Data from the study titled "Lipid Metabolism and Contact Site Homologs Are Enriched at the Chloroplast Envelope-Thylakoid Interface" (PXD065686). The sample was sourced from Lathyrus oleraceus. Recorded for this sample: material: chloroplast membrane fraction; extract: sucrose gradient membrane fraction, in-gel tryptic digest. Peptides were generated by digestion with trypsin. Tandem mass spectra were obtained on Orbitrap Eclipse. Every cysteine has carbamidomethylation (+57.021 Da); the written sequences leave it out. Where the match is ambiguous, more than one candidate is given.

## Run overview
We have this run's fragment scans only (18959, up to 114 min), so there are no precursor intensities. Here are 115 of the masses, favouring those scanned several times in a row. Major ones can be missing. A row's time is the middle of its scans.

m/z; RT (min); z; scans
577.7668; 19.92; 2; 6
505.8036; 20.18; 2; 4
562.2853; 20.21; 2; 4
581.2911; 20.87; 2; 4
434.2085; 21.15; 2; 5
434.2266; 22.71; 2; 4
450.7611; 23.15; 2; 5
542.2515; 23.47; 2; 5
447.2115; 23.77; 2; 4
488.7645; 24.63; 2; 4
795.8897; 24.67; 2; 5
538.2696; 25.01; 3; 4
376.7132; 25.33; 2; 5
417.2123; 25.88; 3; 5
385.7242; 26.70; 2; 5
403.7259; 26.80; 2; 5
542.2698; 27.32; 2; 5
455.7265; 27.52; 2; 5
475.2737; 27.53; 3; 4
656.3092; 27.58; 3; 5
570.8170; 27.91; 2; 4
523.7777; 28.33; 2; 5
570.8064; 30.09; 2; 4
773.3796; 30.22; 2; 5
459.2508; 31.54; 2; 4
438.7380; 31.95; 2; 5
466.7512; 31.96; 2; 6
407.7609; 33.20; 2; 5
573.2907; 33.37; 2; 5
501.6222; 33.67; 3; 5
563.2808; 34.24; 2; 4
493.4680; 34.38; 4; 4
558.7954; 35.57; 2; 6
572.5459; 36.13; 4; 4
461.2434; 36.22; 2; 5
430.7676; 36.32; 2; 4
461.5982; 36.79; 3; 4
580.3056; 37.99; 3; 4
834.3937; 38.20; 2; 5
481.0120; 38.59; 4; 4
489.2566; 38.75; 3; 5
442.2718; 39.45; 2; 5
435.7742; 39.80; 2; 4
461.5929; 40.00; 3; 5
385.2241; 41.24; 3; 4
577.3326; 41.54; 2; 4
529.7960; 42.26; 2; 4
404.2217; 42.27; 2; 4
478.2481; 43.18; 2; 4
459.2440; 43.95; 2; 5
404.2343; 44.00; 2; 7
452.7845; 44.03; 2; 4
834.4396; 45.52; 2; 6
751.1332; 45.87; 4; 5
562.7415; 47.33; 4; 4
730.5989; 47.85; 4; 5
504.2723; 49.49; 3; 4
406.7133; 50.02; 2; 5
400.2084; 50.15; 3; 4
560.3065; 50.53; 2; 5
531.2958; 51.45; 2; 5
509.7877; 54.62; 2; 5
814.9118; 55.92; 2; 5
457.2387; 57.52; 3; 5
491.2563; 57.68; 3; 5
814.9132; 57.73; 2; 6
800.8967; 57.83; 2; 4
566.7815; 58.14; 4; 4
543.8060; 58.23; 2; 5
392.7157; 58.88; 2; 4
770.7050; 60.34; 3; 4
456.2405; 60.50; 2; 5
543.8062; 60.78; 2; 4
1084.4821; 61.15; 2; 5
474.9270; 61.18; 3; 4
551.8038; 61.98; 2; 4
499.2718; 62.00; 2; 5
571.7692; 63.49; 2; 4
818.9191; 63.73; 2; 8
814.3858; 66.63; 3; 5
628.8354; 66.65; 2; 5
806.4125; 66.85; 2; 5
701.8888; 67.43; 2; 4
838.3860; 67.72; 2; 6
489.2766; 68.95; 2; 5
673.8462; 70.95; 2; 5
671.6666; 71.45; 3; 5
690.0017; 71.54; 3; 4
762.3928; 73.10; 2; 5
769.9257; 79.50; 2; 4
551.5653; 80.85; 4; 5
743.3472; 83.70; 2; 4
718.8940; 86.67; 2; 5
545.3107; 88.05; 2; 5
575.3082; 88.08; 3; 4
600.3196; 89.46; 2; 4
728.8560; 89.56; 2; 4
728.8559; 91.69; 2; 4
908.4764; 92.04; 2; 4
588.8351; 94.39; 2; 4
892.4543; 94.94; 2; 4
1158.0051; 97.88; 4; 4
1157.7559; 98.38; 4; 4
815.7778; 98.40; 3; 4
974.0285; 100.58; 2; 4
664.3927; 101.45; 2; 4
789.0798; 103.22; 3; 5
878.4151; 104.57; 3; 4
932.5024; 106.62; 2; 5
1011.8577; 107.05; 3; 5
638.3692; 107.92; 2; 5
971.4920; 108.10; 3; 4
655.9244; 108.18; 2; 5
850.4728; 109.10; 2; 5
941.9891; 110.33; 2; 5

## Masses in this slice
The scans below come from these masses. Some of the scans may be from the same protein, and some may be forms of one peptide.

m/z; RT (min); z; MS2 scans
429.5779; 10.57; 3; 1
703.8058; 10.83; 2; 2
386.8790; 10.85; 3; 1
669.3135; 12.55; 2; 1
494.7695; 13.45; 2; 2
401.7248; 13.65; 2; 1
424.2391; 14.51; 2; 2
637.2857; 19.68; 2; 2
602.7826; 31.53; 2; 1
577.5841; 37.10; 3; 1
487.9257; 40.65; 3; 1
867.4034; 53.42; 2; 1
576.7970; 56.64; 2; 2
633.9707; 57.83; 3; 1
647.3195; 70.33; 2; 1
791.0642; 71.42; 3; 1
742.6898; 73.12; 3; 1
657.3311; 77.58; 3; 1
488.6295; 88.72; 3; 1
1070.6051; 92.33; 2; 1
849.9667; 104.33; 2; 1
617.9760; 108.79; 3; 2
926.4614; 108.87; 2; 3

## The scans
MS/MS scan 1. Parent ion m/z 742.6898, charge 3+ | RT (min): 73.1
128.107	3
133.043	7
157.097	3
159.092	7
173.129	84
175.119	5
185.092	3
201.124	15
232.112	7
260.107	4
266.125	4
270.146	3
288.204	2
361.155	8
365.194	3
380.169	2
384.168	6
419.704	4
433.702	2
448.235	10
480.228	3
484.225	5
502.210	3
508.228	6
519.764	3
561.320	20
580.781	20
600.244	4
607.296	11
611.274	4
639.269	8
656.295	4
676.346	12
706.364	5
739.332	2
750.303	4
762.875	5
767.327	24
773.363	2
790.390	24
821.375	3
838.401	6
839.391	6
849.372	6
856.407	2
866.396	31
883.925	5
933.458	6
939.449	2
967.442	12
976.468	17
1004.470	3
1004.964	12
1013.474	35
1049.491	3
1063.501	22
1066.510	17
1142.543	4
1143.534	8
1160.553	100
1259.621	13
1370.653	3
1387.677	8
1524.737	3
Best match: TVCVNQHQVPSWNDICLR, 0.99
Protein: Uncharacterized protein (KIW84_063753, A0A9D4WAC1)
Assignments:
133.043,imm. C(cam)
157.097,PS-CO internal
159.092,imm. W
173.129,a2
175.119,y1
185.092,PS internal
201.124,b2
232.112,VC-CO internal
260.107,VC internal
266.125,QH internal
288.204,y2
361.155,b3
365.194,HQV internal
380.169,NQH internal
448.235,y3
480.228,y7-NH3++
484.225,b8++
502.210,CVNQ internal
508.228,NQHQ internal
561.320,y4
580.781,y9++
600.244,PSWND internal
676.346,y5
762.875,y12++
773.363,y6-NH3
790.390,y6
821.375,b7-H2O
839.391,b7
883.925,y14++
933.458,y15++
939.449,a8
967.442,b8
976.468,y7
1004.470,y16-H2O++
1004.964,y16-NH3++
1013.474,y16++
1049.491,b9-NH3
1063.501,y8
1066.510,b9
1142.543,y9-H2O
1143.534,y9-NH3
1160.553,y9
1259.621,y10
1370.653,y11-NH3
1387.677,y11
1524.737,y12

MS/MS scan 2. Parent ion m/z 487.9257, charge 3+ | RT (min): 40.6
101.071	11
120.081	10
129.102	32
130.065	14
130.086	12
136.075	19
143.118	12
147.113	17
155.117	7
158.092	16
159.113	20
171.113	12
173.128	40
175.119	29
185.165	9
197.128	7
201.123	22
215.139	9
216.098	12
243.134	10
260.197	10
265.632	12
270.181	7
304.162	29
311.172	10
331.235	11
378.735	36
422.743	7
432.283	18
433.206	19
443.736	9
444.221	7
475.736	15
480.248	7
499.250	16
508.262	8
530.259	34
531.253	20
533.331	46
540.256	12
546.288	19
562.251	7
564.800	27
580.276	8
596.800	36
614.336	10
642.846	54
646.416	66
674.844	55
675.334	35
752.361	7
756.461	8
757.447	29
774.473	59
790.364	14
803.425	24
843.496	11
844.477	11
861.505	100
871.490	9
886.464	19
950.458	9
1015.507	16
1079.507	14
Best match: IGVLEM[+15.9949]KEIEER, 0.99
Protein: Peroxisomal and mitochondrial division factor 2-like (KIW84_020424, A0A9D5B7B8)
Assignments:
143.118,a2
158.092,y1-NH3
171.113,b2
175.119,y1
270.181,b3
304.162,y2
433.206,y3
443.736,y7-CH4SO++
475.736,y7++
531.253,y8-H2O++
540.256,y8++
546.288,y4
564.800,y9-CH4SO++
596.800,y9++
642.846,y11-CH4SO++
674.844,y11++
675.334,y5
803.425,y6
886.464,y7-CH4SO
950.458,y7
1015.507,y8-CH4SO
1079.507,y8

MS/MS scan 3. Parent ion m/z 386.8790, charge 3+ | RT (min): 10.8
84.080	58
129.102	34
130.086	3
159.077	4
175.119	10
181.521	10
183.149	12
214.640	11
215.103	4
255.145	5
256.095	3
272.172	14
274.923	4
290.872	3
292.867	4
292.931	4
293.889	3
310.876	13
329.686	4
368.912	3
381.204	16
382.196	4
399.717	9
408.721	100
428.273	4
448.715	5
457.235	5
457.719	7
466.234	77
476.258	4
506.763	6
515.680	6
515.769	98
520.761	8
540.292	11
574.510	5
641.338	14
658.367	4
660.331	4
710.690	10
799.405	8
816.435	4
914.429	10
Best match: KVDGTTERPR, 0.99
Protein: Large ribosomal subunit protein uL18c (KIW84_010377, A0A9D5BBD9)
Assignments:
84.080,imm. K-NH3
159.077,GT internal
175.119,y1
214.640,y3++
215.103,VD internal
255.145,y2-NH3
272.172,y2
329.686,y5++
381.204,p-NH3+++
399.717,y7-H2O++
408.721,y7++
428.273,y3
457.719,y8-NH3++
466.234,y8++
506.763,y9-H2O++
515.769,y9++
540.292,y4-NH3
641.338,y5-NH3
658.367,y5
799.405,y7-NH3
816.435,y7
914.429,y8-NH3

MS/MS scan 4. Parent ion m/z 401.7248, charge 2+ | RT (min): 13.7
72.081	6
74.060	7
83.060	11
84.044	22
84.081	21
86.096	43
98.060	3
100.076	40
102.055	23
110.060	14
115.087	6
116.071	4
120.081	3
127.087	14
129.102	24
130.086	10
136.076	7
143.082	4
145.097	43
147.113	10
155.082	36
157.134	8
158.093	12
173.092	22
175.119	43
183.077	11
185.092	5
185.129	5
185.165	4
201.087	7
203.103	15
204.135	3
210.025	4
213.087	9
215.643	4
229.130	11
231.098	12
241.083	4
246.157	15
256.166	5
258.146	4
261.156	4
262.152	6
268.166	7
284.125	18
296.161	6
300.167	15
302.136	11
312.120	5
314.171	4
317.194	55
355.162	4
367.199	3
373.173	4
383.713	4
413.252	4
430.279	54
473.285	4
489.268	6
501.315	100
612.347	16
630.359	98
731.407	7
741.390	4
Best match: ATEAIAAR, 0.99
Protein: Peroxisomal and mitochondrial division factor 2-like (KIW84_020424, A0A9D5B7B8)
Assignments:
74.060,imm. T
84.044,imm. E-H2O
86.096,imm. L/I
102.055,imm. E
115.087,AA-CO internal
143.082,AA internal
145.097,a2
155.082,b2-H2O
157.134,AI-CO internal
158.093,y1-NH3
173.092,b2
175.119,y1
183.077,EA-H2O internal
185.129,AI internal
201.087,EA internal
203.103,TE-CO internal
213.087,TE-H2O internal
215.643,y4++
229.130,y2-NH3
231.098,TE internal
246.157,y2
256.166,AIA internal
284.125,b3-H2O
296.161,EAI-H2O internal
300.167,y3-NH3
302.136,b3
314.171,EAI internal
317.194,y3
355.162,b4-H2O
373.173,b4
413.252,y4-NH3
430.279,y4
501.315,y5
612.347,y6-H2O
630.359,y6
731.407,y7

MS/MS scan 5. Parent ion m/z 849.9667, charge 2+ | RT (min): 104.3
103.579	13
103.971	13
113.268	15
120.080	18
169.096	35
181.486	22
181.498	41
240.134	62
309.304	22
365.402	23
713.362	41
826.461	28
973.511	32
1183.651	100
Best match: YIPAAPIFLPEGPWK, 0.90
Protein: glutamate N-acetyltransferase (KIW84_061833, A0A9D4W3I3)
Assignments:
120.080,imm. F
169.096,PA internal
240.134,PAA internal
713.362,y6
826.461,y7
973.511,y8
1183.651,y10

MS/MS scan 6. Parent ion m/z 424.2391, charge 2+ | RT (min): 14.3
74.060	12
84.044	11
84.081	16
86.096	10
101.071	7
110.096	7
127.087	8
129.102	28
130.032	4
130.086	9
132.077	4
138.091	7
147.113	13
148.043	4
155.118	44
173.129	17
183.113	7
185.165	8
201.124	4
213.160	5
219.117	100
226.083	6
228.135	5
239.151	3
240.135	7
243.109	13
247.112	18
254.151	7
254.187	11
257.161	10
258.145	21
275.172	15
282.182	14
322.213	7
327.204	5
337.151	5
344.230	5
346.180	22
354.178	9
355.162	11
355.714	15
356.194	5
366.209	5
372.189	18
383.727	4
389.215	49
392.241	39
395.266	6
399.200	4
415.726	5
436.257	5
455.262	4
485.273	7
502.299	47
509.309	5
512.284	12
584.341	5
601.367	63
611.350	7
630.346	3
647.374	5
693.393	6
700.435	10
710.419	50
Best match: M[+15.9949]VVINQK, 0.99
Protein: magnesium-protoporphyrin IX monomethyl ester (oxidative) cyclase (KIW84_032779, A0A9D4XUV2)
Assignments:
84.044,imm. Q-NH3
84.081,imm. K-NH3
86.096,imm. L/I
101.071,imm. Q
129.102,y1-H2O
130.086,y1-NH3
147.113,y1
183.113,b2-CH4SO
185.165,VI-CO internal
213.160,VI internal
219.117,a2
228.135,IN internal
243.109,NQ internal
247.112,b2
257.161,y2-H2O
258.145,y2-NH3
275.172,y2
282.182,b3-CH4SO
327.204,VIN internal
346.180,b3
356.194,INQ internal
372.189,y3-NH3
389.215,y3
392.241,p-CH4SO++
395.266,b4-CH4SO
415.726,p-NH3++
455.262,VINQ internal
485.273,y4-NH3
502.299,y4
509.309,b5-CH4SO
584.341,y5-NH3
601.367,y5
700.435,y6

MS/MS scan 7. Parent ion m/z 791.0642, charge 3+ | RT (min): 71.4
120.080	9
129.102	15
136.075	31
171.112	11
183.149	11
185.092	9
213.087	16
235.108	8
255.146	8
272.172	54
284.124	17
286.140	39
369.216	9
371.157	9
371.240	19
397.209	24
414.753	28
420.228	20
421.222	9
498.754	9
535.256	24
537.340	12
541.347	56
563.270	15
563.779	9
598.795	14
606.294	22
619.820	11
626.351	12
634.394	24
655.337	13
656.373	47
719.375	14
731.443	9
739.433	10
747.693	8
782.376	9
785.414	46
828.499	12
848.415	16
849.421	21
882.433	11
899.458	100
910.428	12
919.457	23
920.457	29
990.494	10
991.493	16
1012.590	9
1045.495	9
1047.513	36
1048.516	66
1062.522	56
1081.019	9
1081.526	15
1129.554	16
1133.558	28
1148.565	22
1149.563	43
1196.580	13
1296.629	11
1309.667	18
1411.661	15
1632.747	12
Best match: IPDALKTPTGDEAYNEDGLVPR, 0.99
Protein: Delta-aminolevulinic acid dehydratase, chloroplastic (HEMB, P30124)
Assignments:
136.075,imm. Y
171.112,GL internal
183.149,a2
185.092,PD-CO internal
213.087,PD internal
235.108,AY internal
255.146,y2-NH3
272.172,y2
284.124,PDA internal
286.140,DGL internal
369.216,a4
371.157,PTGD internal
371.240,y3
397.209,b4
541.347,y5
619.820,b12++
626.351,PDALKT internal
655.337,b13++
656.373,y6
739.433,b7
785.414,y7
882.433,y8-NH3
899.458,y8
1045.495,y9-NH3
1062.522,y9
1081.019,y20++
1081.526,y20++ 13C
1129.554,y21++
1133.558,y10
1309.667,b13
1632.747,y15

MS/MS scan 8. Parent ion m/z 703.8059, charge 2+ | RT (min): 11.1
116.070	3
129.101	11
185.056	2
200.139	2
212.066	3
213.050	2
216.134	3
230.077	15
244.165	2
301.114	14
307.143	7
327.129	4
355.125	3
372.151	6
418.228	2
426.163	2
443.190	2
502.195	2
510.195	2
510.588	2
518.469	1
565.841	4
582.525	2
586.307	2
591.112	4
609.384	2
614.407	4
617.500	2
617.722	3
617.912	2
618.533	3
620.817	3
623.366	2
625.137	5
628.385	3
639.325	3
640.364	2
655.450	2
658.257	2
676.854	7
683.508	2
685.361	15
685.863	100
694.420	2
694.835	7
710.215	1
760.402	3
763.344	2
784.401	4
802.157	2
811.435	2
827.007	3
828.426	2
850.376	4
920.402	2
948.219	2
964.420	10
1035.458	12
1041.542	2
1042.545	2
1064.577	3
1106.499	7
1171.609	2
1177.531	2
Best match: DNAAANSSEESSKP, 0.99
Protein: Uncharacterized protein (KIW84_058251, A0A9D5AP42)
Assignments:
116.070,y1
212.066,b2-H2O
213.050,b2-NH3
230.077,b2
244.165,y2
301.114,b3
355.125,b4-NH3
372.151,b4
418.228,y4
426.163,b5-NH3
443.190,b5
763.344,y7
850.376,y8
964.420,y9
1035.458,y10
1106.499,y11
1177.531,y12

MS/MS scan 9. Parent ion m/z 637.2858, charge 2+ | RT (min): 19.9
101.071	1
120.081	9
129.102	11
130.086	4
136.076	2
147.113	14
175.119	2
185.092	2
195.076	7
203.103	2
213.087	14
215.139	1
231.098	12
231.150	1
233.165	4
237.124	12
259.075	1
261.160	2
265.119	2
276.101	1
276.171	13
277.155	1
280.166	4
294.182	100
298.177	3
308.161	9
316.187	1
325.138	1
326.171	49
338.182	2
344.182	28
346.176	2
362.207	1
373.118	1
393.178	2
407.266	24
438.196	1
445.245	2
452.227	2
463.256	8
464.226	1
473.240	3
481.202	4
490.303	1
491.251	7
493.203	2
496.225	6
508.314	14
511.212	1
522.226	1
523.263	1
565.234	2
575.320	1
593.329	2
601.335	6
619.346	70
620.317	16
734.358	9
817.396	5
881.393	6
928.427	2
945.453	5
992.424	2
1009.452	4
Best match: TYQM[+15.9949]NPANYR, 0.90
Protein: Delta-aminolevulinic acid dehydratase, chloroplastic (HEMB, P30124)
Assignments:
101.071,imm. Q
136.076,imm. Y
175.119,y1
237.124,a2
265.119,b2
338.182,y2
393.178,b3
452.227,y3
523.263,y4
620.317,y5
734.358,y6
817.396,y7-CH4SO
881.393,y7
945.453,y8-CH4SO
992.424,y8-NH3
1009.452,y8

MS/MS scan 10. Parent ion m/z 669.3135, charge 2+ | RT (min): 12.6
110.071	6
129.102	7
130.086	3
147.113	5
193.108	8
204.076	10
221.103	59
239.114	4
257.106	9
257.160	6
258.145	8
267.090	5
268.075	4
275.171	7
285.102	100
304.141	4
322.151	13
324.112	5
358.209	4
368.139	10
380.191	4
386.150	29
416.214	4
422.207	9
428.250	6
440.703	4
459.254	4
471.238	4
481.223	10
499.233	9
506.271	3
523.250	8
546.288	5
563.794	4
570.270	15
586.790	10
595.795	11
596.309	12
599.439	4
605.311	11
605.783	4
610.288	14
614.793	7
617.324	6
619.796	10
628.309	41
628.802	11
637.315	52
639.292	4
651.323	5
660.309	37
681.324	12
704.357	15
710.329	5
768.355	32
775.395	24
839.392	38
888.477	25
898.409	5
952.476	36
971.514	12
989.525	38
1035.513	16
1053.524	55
Best match: M[+15.9949]HTLASASTM[+15.9949]QK, 0.99
Protein: Large ribosomal subunit protein uL18c (KIW84_010377, A0A9D5BBD9)
Assignments:
110.071,imm. H
129.102,y1-H2O
130.086,y1-NH3
147.113,y1
221.103,b2-CH4SO
239.114,HT internal
257.106,a2
257.160,y2-H2O
258.145,y2-NH3
267.090,b2-H2O
275.171,y2
285.102,b2
322.151,b3-CH4SO
358.209,y3-CH4SO
368.139,b3-H2O
386.150,b3
422.207,y3
459.254,y4-CH4SO
471.238,a4
481.223,b4-H2O
499.233,b4
506.271,b5-CH4SO
523.250,y4
546.288,y5-CH4SO
563.794,y11-CH4SO++
570.270,b5
586.790,y11-H2O++
595.795,y11++
610.288,y5
617.324,y6-CH4SO
637.315,p-CH4SO++
639.292,b6-H2O
660.309,p-H2O++
681.324,y6
704.357,y7-CH4SO
710.329,b7-H2O
768.355,y7
775.395,y8-CH4SO
839.392,y8
888.477,y9-CH4SO
898.409,b9-H2O
952.476,y9
989.525,y10-CH4SO
1035.513,y10-H2O
1053.524,y10

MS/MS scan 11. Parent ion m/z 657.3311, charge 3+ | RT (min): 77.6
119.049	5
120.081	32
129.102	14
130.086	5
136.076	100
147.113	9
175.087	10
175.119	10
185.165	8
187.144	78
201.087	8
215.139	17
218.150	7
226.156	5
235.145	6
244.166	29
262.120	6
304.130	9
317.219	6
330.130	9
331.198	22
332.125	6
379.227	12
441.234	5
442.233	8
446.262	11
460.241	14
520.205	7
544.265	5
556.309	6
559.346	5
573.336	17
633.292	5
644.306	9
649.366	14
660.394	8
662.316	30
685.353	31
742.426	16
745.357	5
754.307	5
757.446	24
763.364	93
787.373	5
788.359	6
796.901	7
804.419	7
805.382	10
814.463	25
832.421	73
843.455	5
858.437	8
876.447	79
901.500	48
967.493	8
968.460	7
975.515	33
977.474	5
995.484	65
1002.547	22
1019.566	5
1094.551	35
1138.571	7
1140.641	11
Best match: TIAEEFNYTSGPTIEVAK, 0.99
Protein: Large ribosomal subunit protein uL18c (KIW84_010377, A0A9D5BBD9)
Assignments:
120.081,imm. F
129.102,y1-H2O
130.086,y1-NH3
136.076,imm. Y
147.113,y1
187.144,a2
215.139,b2
218.150,y2
317.219,y3
330.130,AEE internal
379.227,y7++
441.234,PTIE internal
446.262,y4
520.205,EEFN internal
544.265,b5
559.346,y5
660.394,y6
757.446,y7
805.382,b7
814.463,y8
901.500,y9
1002.547,y10

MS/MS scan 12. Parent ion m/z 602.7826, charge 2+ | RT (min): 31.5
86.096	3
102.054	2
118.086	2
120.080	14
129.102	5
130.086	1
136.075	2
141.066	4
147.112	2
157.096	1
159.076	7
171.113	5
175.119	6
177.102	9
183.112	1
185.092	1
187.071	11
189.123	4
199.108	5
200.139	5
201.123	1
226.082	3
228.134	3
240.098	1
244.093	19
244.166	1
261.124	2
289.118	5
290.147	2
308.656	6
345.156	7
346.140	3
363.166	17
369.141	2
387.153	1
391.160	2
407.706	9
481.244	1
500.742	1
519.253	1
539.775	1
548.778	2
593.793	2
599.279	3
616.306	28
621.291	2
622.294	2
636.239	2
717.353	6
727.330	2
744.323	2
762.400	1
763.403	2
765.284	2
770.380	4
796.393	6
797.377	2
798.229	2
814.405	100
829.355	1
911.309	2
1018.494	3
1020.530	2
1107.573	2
Best match: GEGFPTPTNER, 0.99
Protein: Peptide-methionine (R)-S-oxide reductase (KIW84_072686, A0A9D4VLN2)
Assignments:
102.054,imm. E
120.080,imm. F
159.076,a2
171.113,PT-CO internal
175.119,y1
187.071,b2
199.108,PT internal
226.082,b3-H2O
244.093,b3
308.656,y5++
363.166,a4
391.160,b4
407.706,y7++
481.244,y8++
500.742,y9-H2O++
519.253,y4
599.279,y5-NH3
616.306,y5
717.353,y6
796.393,y7-H2O
797.377,y7-NH3
814.405,y7
1018.494,y9

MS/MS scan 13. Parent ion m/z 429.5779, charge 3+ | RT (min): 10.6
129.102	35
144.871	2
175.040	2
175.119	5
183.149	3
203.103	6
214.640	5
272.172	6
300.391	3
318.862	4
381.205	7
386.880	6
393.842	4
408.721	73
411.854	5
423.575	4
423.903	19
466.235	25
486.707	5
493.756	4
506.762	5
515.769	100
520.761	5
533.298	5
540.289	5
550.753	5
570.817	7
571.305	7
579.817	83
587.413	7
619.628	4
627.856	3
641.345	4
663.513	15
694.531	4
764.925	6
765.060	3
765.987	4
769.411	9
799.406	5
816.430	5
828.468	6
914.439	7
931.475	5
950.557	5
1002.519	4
Against scan 3, this peptide measures about 128.10 Da heavier. Recurring here: that scan's y1, y2, y3++, y7, y7++, y8++ and y9++.
Best match: KKVDGTTERPR, 0.99
Protein: Large ribosomal subunit protein uL18c (KIW84_010377, A0A9D5BBD9)
Assignments:
129.102,b2++
175.119,y1
203.103,TT internal
214.640,y3++
272.172,y2
386.880,y10+++
408.721,y7++
423.575,p-H2O+++
423.903,p-NH3+++
466.235,y8++
506.762,y9-H2O++
515.769,y9++
540.289,y4-NH3
570.817,y10-H2O++
571.305,y10-NH3++
579.817,y10++
641.345,y5-NH3
799.406,y7-NH3
816.430,y7
914.439,y8-NH3

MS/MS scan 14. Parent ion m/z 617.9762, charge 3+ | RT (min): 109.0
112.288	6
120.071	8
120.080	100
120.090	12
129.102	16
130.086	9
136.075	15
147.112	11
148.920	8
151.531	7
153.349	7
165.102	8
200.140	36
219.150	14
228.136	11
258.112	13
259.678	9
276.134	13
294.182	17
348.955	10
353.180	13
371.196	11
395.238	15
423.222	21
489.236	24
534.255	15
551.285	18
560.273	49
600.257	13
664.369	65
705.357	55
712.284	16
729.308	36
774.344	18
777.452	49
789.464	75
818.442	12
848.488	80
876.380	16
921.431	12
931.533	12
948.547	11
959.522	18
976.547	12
Best match: NLNEEEFQALLQEFK, 0.99
Protein: magnesium-protoporphyrin IX monomethyl ester (oxidative) cyclase (KIW84_032779, A0A9D4XUV2)
Assignments:
120.080,imm. F
129.102,y1-H2O
130.086,y1-NH3
147.112,y1
200.140,a2
228.136,b2
276.134,FQ internal
294.182,y2
353.180,LQE-H2O internal
371.196,LQE internal
423.222,y3
534.255,y4-NH3
551.285,y4
600.257,b5
664.369,y5
712.284,b6-NH3
729.308,b6
777.452,y6
848.488,y7
876.380,b7
959.522,y8-NH3
976.547,y8

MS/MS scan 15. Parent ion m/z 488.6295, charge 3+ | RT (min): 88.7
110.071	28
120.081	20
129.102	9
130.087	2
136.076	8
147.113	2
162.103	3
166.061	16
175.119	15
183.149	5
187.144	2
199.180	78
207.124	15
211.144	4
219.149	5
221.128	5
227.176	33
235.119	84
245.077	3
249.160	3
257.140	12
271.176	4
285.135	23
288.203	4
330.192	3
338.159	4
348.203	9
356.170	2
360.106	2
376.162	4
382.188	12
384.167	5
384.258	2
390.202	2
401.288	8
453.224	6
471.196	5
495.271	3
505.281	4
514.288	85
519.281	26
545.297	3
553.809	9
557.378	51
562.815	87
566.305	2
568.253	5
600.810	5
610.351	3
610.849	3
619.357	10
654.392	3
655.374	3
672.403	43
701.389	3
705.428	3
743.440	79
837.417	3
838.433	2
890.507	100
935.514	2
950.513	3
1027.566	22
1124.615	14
Best match: ILIPHFAN[+0.9840]GVLLR, 0.99
Protein: Embryo defective 1273 (KIW84_063013, A0A9D4W8Z4)
Assignments:
110.071,imm. H
120.081,imm. F
175.119,y1
183.149,IP-CO internal
199.180,a2
207.124,PH-CO internal
211.144,IP internal
227.176,b2
235.119,PH internal
257.140,HF-CO internal
271.176,y2-NH3
285.135,HF internal
288.203,y2
348.203,IPH internal
356.170,HFA internal
382.188,PHF internal
384.258,y3-NH3
401.288,y3
453.224,PHFA internal
471.196,HFAN[+0.9840] internal
495.271,IPHF internal
514.288,y9++
557.378,y5
562.815,y10++
568.253,PHFAN[+0.9840] internal
610.849,y11-NH3++
619.357,y11++
655.374,y6-NH3
672.403,y6
743.440,y7
890.507,y8
1027.566,y9
1124.615,y10

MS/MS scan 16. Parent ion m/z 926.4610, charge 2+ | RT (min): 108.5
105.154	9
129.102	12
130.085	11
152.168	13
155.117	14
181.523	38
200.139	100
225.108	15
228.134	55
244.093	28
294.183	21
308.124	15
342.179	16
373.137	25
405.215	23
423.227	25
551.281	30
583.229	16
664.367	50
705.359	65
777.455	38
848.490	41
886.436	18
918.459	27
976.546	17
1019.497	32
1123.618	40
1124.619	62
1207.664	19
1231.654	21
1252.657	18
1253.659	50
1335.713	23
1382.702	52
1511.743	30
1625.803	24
The same neutral mass as scan 14, at another charge and at about the same time. Recurring here: scan 14's b2, y2, y3, y4, y5, y6, y7 and y8.
Best match: NLNEEEFQALLQEFK, 0.99
Protein: magnesium-protoporphyrin IX monomethyl ester (oxidative) cyclase (KIW84_032779, A0A9D4XUV2)
Assignments:
129.102,y1-H2O
130.085,y1-NH3
200.139,a2
228.134,b2
244.093,NE internal
294.183,y2
342.179,b3
373.137,NEE internal
405.215,y3-H2O
423.227,y3
551.281,y4
583.229,b5-NH3
664.367,y5
777.455,y6
848.490,y7
976.546,y8
1123.618,y9
1252.657,y10

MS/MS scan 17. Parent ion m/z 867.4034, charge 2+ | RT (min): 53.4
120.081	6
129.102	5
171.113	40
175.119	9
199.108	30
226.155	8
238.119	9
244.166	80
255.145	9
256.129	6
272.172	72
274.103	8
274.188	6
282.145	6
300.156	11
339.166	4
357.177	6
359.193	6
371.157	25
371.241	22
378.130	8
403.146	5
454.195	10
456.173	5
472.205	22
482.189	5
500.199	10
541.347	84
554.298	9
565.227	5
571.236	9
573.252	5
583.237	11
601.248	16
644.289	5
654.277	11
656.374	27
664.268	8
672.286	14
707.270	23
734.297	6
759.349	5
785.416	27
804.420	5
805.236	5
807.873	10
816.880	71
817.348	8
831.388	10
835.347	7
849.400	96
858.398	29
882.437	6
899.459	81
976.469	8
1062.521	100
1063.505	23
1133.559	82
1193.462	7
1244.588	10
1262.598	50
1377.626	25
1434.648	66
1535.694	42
Relative to scan 7, the neutral mass is about 637.38 Da lighter. Shared peaks include that scan's y2, y3, y5, y6, y7, y8, y9 and y10. Shifted by that mass: scan 7's b13 to 672.286 (b7 here).
Best match: TPTGDEAYNEDGLVPR, 0.99
Protein: Delta-aminolevulinic acid dehydratase, chloroplastic (HEMB, P30124)
Assignments:
171.113,a2
175.119,y1
199.108,b2
238.119,PTG-H2O internal
255.145,y2-NH3
256.129,PTG internal
272.172,y2
274.103,TGD internal
282.145,b3-H2O
300.156,b3
339.166,b4-H2O
357.177,b4
371.157,PTGD internal
371.241,y3
403.146,TGDE internal
454.195,b5-H2O
472.205,b5
500.199,PTGDE internal
541.347,y5
571.236,PTGDEA internal
573.252,a6
583.237,b6-H2O
601.248,b6
644.289,a7
654.277,b7-H2O
656.374,y6
672.286,b7
759.349,y14-H2O++
785.416,y7
807.873,y15-H2O++
816.880,y15++
835.347,b8
858.398,p-H2O++
882.437,y8-NH3
899.459,y8
1062.521,y9
1133.559,y10
1193.462,b11
1244.588,y11-H2O
1262.598,y11
1377.626,y12
1434.648,y13
1535.694,y14

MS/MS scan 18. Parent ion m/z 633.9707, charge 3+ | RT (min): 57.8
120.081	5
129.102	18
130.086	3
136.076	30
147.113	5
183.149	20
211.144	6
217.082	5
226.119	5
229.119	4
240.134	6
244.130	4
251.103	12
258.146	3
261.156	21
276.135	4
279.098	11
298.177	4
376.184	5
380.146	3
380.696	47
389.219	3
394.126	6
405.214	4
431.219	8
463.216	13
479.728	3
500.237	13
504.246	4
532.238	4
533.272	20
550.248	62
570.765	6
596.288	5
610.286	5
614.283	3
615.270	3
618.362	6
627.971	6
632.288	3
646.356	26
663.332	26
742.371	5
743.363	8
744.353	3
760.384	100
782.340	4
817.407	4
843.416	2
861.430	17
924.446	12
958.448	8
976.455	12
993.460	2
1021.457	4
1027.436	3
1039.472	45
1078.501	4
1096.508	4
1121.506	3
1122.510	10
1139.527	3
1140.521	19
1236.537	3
Best match: KEFGAIDYDTPISSDNK, 0.99
Protein: Uncharacterized protein (KIW84_076871, A0A9D5A003)
Assignments:
120.081,imm. F
129.102,y1-H2O
130.086,y1-NH3
136.076,imm. Y
147.113,y1
183.149,PI-CO internal
211.144,PI internal
217.082,DT internal
229.119,ID internal
240.134,b2-H2O
244.130,y2-NH3
251.103,DY-CO internal
258.146,b2
261.156,y2
276.135,FGA internal
279.098,DY internal
298.177,PIS internal
376.184,y3
380.146,YDT internal
380.696,y7++
389.219,FGAI internal
394.126,DYD internal
405.214,b3
431.219,y8++
463.216,y4
479.728,y9-H2O++
500.237,PISSD internal
532.238,y5-H2O
533.272,b5
550.248,y5
570.765,b10++
610.286,b11-H2O++
614.283,PISSDN internal
618.362,a6
627.971,p-H2O+++
646.356,b6
663.332,y6
742.371,y7-H2O
744.353,b7-NH3
760.384,y7
843.416,y8-H2O
861.430,y8
924.446,b8
958.448,y9-H2O
976.455,y9
1021.457,b9-H2O
1039.472,b9
1121.506,y10-H2O
1122.510,b10-H2O
1139.527,y10
1140.521,b10
1236.537,y11-H2O

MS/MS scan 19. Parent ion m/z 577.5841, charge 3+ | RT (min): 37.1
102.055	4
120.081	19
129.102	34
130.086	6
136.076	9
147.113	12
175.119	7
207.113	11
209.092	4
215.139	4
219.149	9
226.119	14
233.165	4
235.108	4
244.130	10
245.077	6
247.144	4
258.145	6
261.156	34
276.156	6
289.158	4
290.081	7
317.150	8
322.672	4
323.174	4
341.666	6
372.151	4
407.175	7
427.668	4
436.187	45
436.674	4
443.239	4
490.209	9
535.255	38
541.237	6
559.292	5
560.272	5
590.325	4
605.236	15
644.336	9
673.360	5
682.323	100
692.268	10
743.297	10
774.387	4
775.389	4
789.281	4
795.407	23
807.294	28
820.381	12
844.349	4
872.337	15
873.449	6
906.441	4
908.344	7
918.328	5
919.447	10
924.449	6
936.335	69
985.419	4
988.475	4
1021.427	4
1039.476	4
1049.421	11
Best match: GREM[+15.9949]N[+0.9840]SDEIFVCEK, 0.99
Protein: Uncharacterized protein (KIW84_063753, A0A9D4WAC1)
Assignments:
102.055,imm. E
120.081,imm. F
129.102,y1-H2O
130.086,y1-NH3
147.113,y1
219.149,FV-CO internal
245.077,DE internal
247.144,FV internal
258.145,y2-H2O
276.156,y2
290.081,CE internal
341.666,y5++
407.175,FVC internal
436.187,y3
490.209,b4
535.255,y4
541.237,b5-CH4SO
605.236,b5
682.323,y5
692.268,b6
743.297,b7-CH4SO
789.281,b7-H2O
795.407,y6
807.294,b7
872.337,b8-CH4SO
906.441,y7-H2O
908.344,a8
918.328,b8-H2O
924.449,y7
936.335,b8
985.419,b9-CH4SO
1021.427,a9
1039.476,y8
1049.421,b9

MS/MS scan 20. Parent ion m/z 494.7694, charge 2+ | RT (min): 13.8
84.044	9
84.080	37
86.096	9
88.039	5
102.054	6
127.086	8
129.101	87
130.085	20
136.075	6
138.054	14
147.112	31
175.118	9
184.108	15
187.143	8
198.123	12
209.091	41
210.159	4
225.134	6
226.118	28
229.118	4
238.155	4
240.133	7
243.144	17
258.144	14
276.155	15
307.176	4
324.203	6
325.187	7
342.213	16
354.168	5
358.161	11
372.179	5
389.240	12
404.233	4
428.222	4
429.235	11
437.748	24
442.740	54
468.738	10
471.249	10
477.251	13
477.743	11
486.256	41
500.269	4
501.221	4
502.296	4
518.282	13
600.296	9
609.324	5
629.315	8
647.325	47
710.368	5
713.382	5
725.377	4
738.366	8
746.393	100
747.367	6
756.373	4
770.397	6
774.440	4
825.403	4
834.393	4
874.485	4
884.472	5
Best match: NKVEELEK, 0.99
Protein: Peroxisomal and mitochondrial division factor 2-like (KIW84_020424, A0A9D5B7B8)
Assignments:
84.044,imm. E-H2O
84.080,imm. K-NH3
86.096,imm. L/I
102.054,imm. E
129.101,y1-H2O
130.085,y1-NH3
147.112,y1
225.134,b2-H2O
226.118,b2-NH3
229.118,VE internal
243.144,b2
258.144,y2-H2O
276.155,y2
324.203,b3-H2O
325.187,b3-NH3
342.213,b3
354.168,EEL-H2O internal
358.161,VEE internal
372.179,EEL internal
389.240,y3
429.235,y7-NH3++
437.748,y7++
471.249,b4
486.256,p-NH3++
500.269,y4-H2O
501.221,EELE internal
518.282,y4
600.296,b5
629.315,y5-H2O
647.325,y5
713.382,b6
746.393,y6
825.403,b7-NH3
874.485,y7

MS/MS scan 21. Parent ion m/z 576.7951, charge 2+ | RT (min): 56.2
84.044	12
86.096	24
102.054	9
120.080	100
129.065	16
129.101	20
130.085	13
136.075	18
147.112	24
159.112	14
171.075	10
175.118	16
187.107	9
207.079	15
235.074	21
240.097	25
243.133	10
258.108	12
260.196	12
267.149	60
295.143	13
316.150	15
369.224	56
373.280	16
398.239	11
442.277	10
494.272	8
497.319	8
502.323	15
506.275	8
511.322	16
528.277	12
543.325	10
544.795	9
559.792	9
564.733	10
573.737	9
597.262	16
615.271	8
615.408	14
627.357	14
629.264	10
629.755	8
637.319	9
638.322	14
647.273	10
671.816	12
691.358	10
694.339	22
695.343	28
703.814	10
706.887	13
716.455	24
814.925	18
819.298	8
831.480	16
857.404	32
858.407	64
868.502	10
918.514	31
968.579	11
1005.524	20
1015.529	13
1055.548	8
Best match: M[+15.9949]SSDTLELLK, 0.99
Protein: ATP phosphoribosyltransferase (KIW84_015875, A0A9D5H1A3)
Assignments:
84.044,imm. E-H2O
86.096,imm. L/I
102.054,imm. E
129.101,y1-H2O
130.085,y1-NH3
147.112,y1
171.075,b2-CH4SO
207.079,a2
235.074,b2
258.108,b3-CH4SO
260.196,y2
373.280,y3
494.272,y9-H2O++
502.323,y4
544.795,p-CH4SO++
615.408,y5
716.455,y6
831.480,y7
918.514,y8

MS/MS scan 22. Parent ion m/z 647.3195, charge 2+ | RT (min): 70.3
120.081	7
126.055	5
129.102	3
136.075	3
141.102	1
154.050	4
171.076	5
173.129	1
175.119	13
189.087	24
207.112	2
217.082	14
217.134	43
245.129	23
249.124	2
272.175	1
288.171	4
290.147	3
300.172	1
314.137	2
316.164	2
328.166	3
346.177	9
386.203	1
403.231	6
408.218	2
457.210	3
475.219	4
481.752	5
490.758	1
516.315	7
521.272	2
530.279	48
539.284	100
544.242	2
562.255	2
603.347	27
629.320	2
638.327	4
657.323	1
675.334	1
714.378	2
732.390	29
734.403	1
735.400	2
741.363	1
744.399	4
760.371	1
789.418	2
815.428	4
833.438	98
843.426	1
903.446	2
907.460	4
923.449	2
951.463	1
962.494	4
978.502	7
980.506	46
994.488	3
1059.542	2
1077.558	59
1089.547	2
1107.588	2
Best match: SEPFTESLLDR, 0.99
Protein: Protein LOW PSII ACCUMULATION 1, chloroplastic (KIW84_061779, A0A9D4W6R8)
Assignments:
120.081,imm. F
175.119,y1
189.087,a2
217.082,b2
217.134,PF-CO internal
245.129,PF internal
249.124,FT internal
290.147,y2
314.137,b3
328.166,PFT-H2O internal
346.177,PFT internal
386.203,y3-NH3
403.231,y3
408.218,y7-H2O++
475.219,EPFT internal
481.752,y8-H2O++
490.758,y8++
516.315,y4
530.279,y9-H2O++
539.284,y9++
544.242,b5-H2O
562.255,b5
603.347,y5
675.334,PFTESL internal
714.378,y6-H2O
732.390,y6
815.428,y7-H2O
833.438,y7
962.494,y8-H2O
980.506,y8
1059.542,y9-H2O
1077.558,y9

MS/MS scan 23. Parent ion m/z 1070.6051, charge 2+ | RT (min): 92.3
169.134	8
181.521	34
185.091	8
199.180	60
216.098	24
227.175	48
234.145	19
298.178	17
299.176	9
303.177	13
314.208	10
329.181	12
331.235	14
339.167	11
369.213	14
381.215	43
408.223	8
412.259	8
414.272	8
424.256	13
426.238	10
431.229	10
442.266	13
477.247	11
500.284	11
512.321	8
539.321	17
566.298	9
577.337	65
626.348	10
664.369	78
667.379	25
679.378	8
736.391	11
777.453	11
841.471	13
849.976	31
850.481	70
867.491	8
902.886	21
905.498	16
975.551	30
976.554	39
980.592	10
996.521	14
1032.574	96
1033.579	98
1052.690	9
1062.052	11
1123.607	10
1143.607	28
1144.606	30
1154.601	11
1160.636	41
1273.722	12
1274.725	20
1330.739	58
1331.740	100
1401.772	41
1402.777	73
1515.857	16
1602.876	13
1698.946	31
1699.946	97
Best match: ILSQPSLAGLQGPTISPVFSK, 0.99
Protein: ATP phosphoribosyltransferase (KIW84_015875, A0A9D5H1A3)
Assignments:
185.091,PS internal
199.180,a2
216.098,SQ internal
227.175,b2
234.145,y2
298.178,PSL internal
314.208,b3
329.181,LSQ internal
369.213,PSLA internal
381.215,y3
414.272,a4
424.256,b4-H2O
426.238,LSQP internal
431.229,SPVF internal
442.266,b4
539.321,b5
577.337,y5
626.348,b6
664.369,y6
777.453,y7
841.471,y17-NH3++
849.976,y17++
867.491,b9
905.498,y18-NH3++
975.551,y9
1032.574,y10
1033.579,y10 13C
1143.607,y11-NH3
1144.606,y11-NH3 13C
1160.636,y11
1273.722,y12
1330.739,y13
1401.772,y14
1698.946,y17

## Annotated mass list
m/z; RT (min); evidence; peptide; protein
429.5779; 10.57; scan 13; KKVDGTTERPR; Large ribosomal subunit protein uL18c (A0A9D5BBD9)
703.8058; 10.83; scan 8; DNAAANSSEESSKP; Uncharacterized protein (A0A9D5AP42)
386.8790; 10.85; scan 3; KVDGTTERPR; Large ribosomal subunit protein uL18c (A0A9D5BBD9)
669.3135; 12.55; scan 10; M[+15.9949]HTLASASTM[+15.9949]QK; Large ribosomal subunit protein uL18c (A0A9D5BBD9)
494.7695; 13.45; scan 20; NKVEELEK; Peroxisomal and mitochondrial division factor 2-like (A0A9D5B7B8)
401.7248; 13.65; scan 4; ATEAIAAR; Peroxisomal and mitochondrial division factor 2-like (A0A9D5B7B8)
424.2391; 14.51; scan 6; M[+15.9949]VVINQK; magnesium-protoporphyrin IX monomethyl ester (oxidative) cyclase (A0A9D4XUV2)
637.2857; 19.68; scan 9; TYQM[+15.9949]NPANYR; HEMB
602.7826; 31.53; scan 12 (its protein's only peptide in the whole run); GEGFPTPTNER; Peptide-methionine (R)-S-oxide reductase (A0A9D4VLN2) (rests on one peptide)
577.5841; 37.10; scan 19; GREM[+15.9949]N[+0.9840]SDEIFVCEK; Uncharacterized protein (A0A9D4WAC1)
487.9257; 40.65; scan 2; IGVLEM[+15.9949]KEIEER; Peroxisomal and mitochondrial division factor 2-like (A0A9D5B7B8)
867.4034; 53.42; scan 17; TPTGDEAYNEDGLVPR; HEMB
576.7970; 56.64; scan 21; M[+15.9949]SSDTLELLK; ATP phosphoribosyltransferase (A0A9D5H1A3)
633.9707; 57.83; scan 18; KEFGAIDYDTPISSDNK; Uncharacterized protein (A0A9D5A003)
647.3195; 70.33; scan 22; SEPFTESLLDR; Protein LOW PSII ACCUMULATION 1, chloroplastic (A0A9D4W6R8)
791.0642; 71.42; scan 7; IPDALKTPTGDEAYNEDGLVPR; HEMB
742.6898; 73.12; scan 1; TVCVNQHQVPSWNDICLR; Uncharacterized protein (A0A9D4WAC1)
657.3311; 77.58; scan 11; TIAEEFNYTSGPTIEVAK; Large ribosomal subunit protein uL18c (A0A9D5BBD9)
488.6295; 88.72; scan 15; ILIPHFAN[+0.9840]GVLLR; Embryo defective 1273 (A0A9D4W8Z4)
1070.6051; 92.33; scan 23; ILSQPSLAGLQGPTISPVFSK; ATP phosphoribosyltransferase (A0A9D5H1A3)
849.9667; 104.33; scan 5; YIPAAPIFLPEGPWK; glutamate N-acetyltransferase (A0A9D4W3I3)
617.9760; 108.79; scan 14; NLNEEEFQALLQEFK; magnesium-protoporphyrin IX monomethyl ester (oxidative) cyclase (A0A9D4XUV2)
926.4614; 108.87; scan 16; NLNEEEFQALLQEFK; magnesium-protoporphyrin IX monomethyl ester (oxidative) cyclase (A0A9D4XUV2)

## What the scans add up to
- Scans 1 and 19: 2 peptides of Uncharacterized protein (KIW84_063753, A0A9D4WAC1). These scans cover residues 39-52 and 94-111 of its 124 residues.
- Scans 2, 4 and 20: 3 peptides of Peroxisomal and mitochondrial division factor 2-like (KIW84_020424, A0A9D5B7B8). These scans cover residues 80-87, 158-169 and 195-202 of its 310 residues.
- Scans 3, 10, 11 and 13: 4 peptides of Large ribosomal subunit protein uL18c (KIW84_010377, A0A9D5BBD9). These scans cover residues 60-70 and 90-119 of its 164 residues.
- Scans 6, 14 and 16: 2 peptides of magnesium-protoporphyrin IX monomethyl ester (oxidative) cyclase (KIW84_032779, A0A9D4XUV2). These scans cover residues 84-98 and 344-350 of its 404 residues.
- Scans 7, 9 and 17: 3 peptides of Delta-aminolevulinic acid dehydratase, chloroplastic (HEMB, P30124). These scans cover residues 150-171 and 290-299 of its 398 residues.
- Scans 21 and 23: 2 peptides of ATP phosphoribosyltransferase (KIW84_015875, A0A9D5H1A3). These scans cover residues 141-150 and 383-403 of its 464 residues.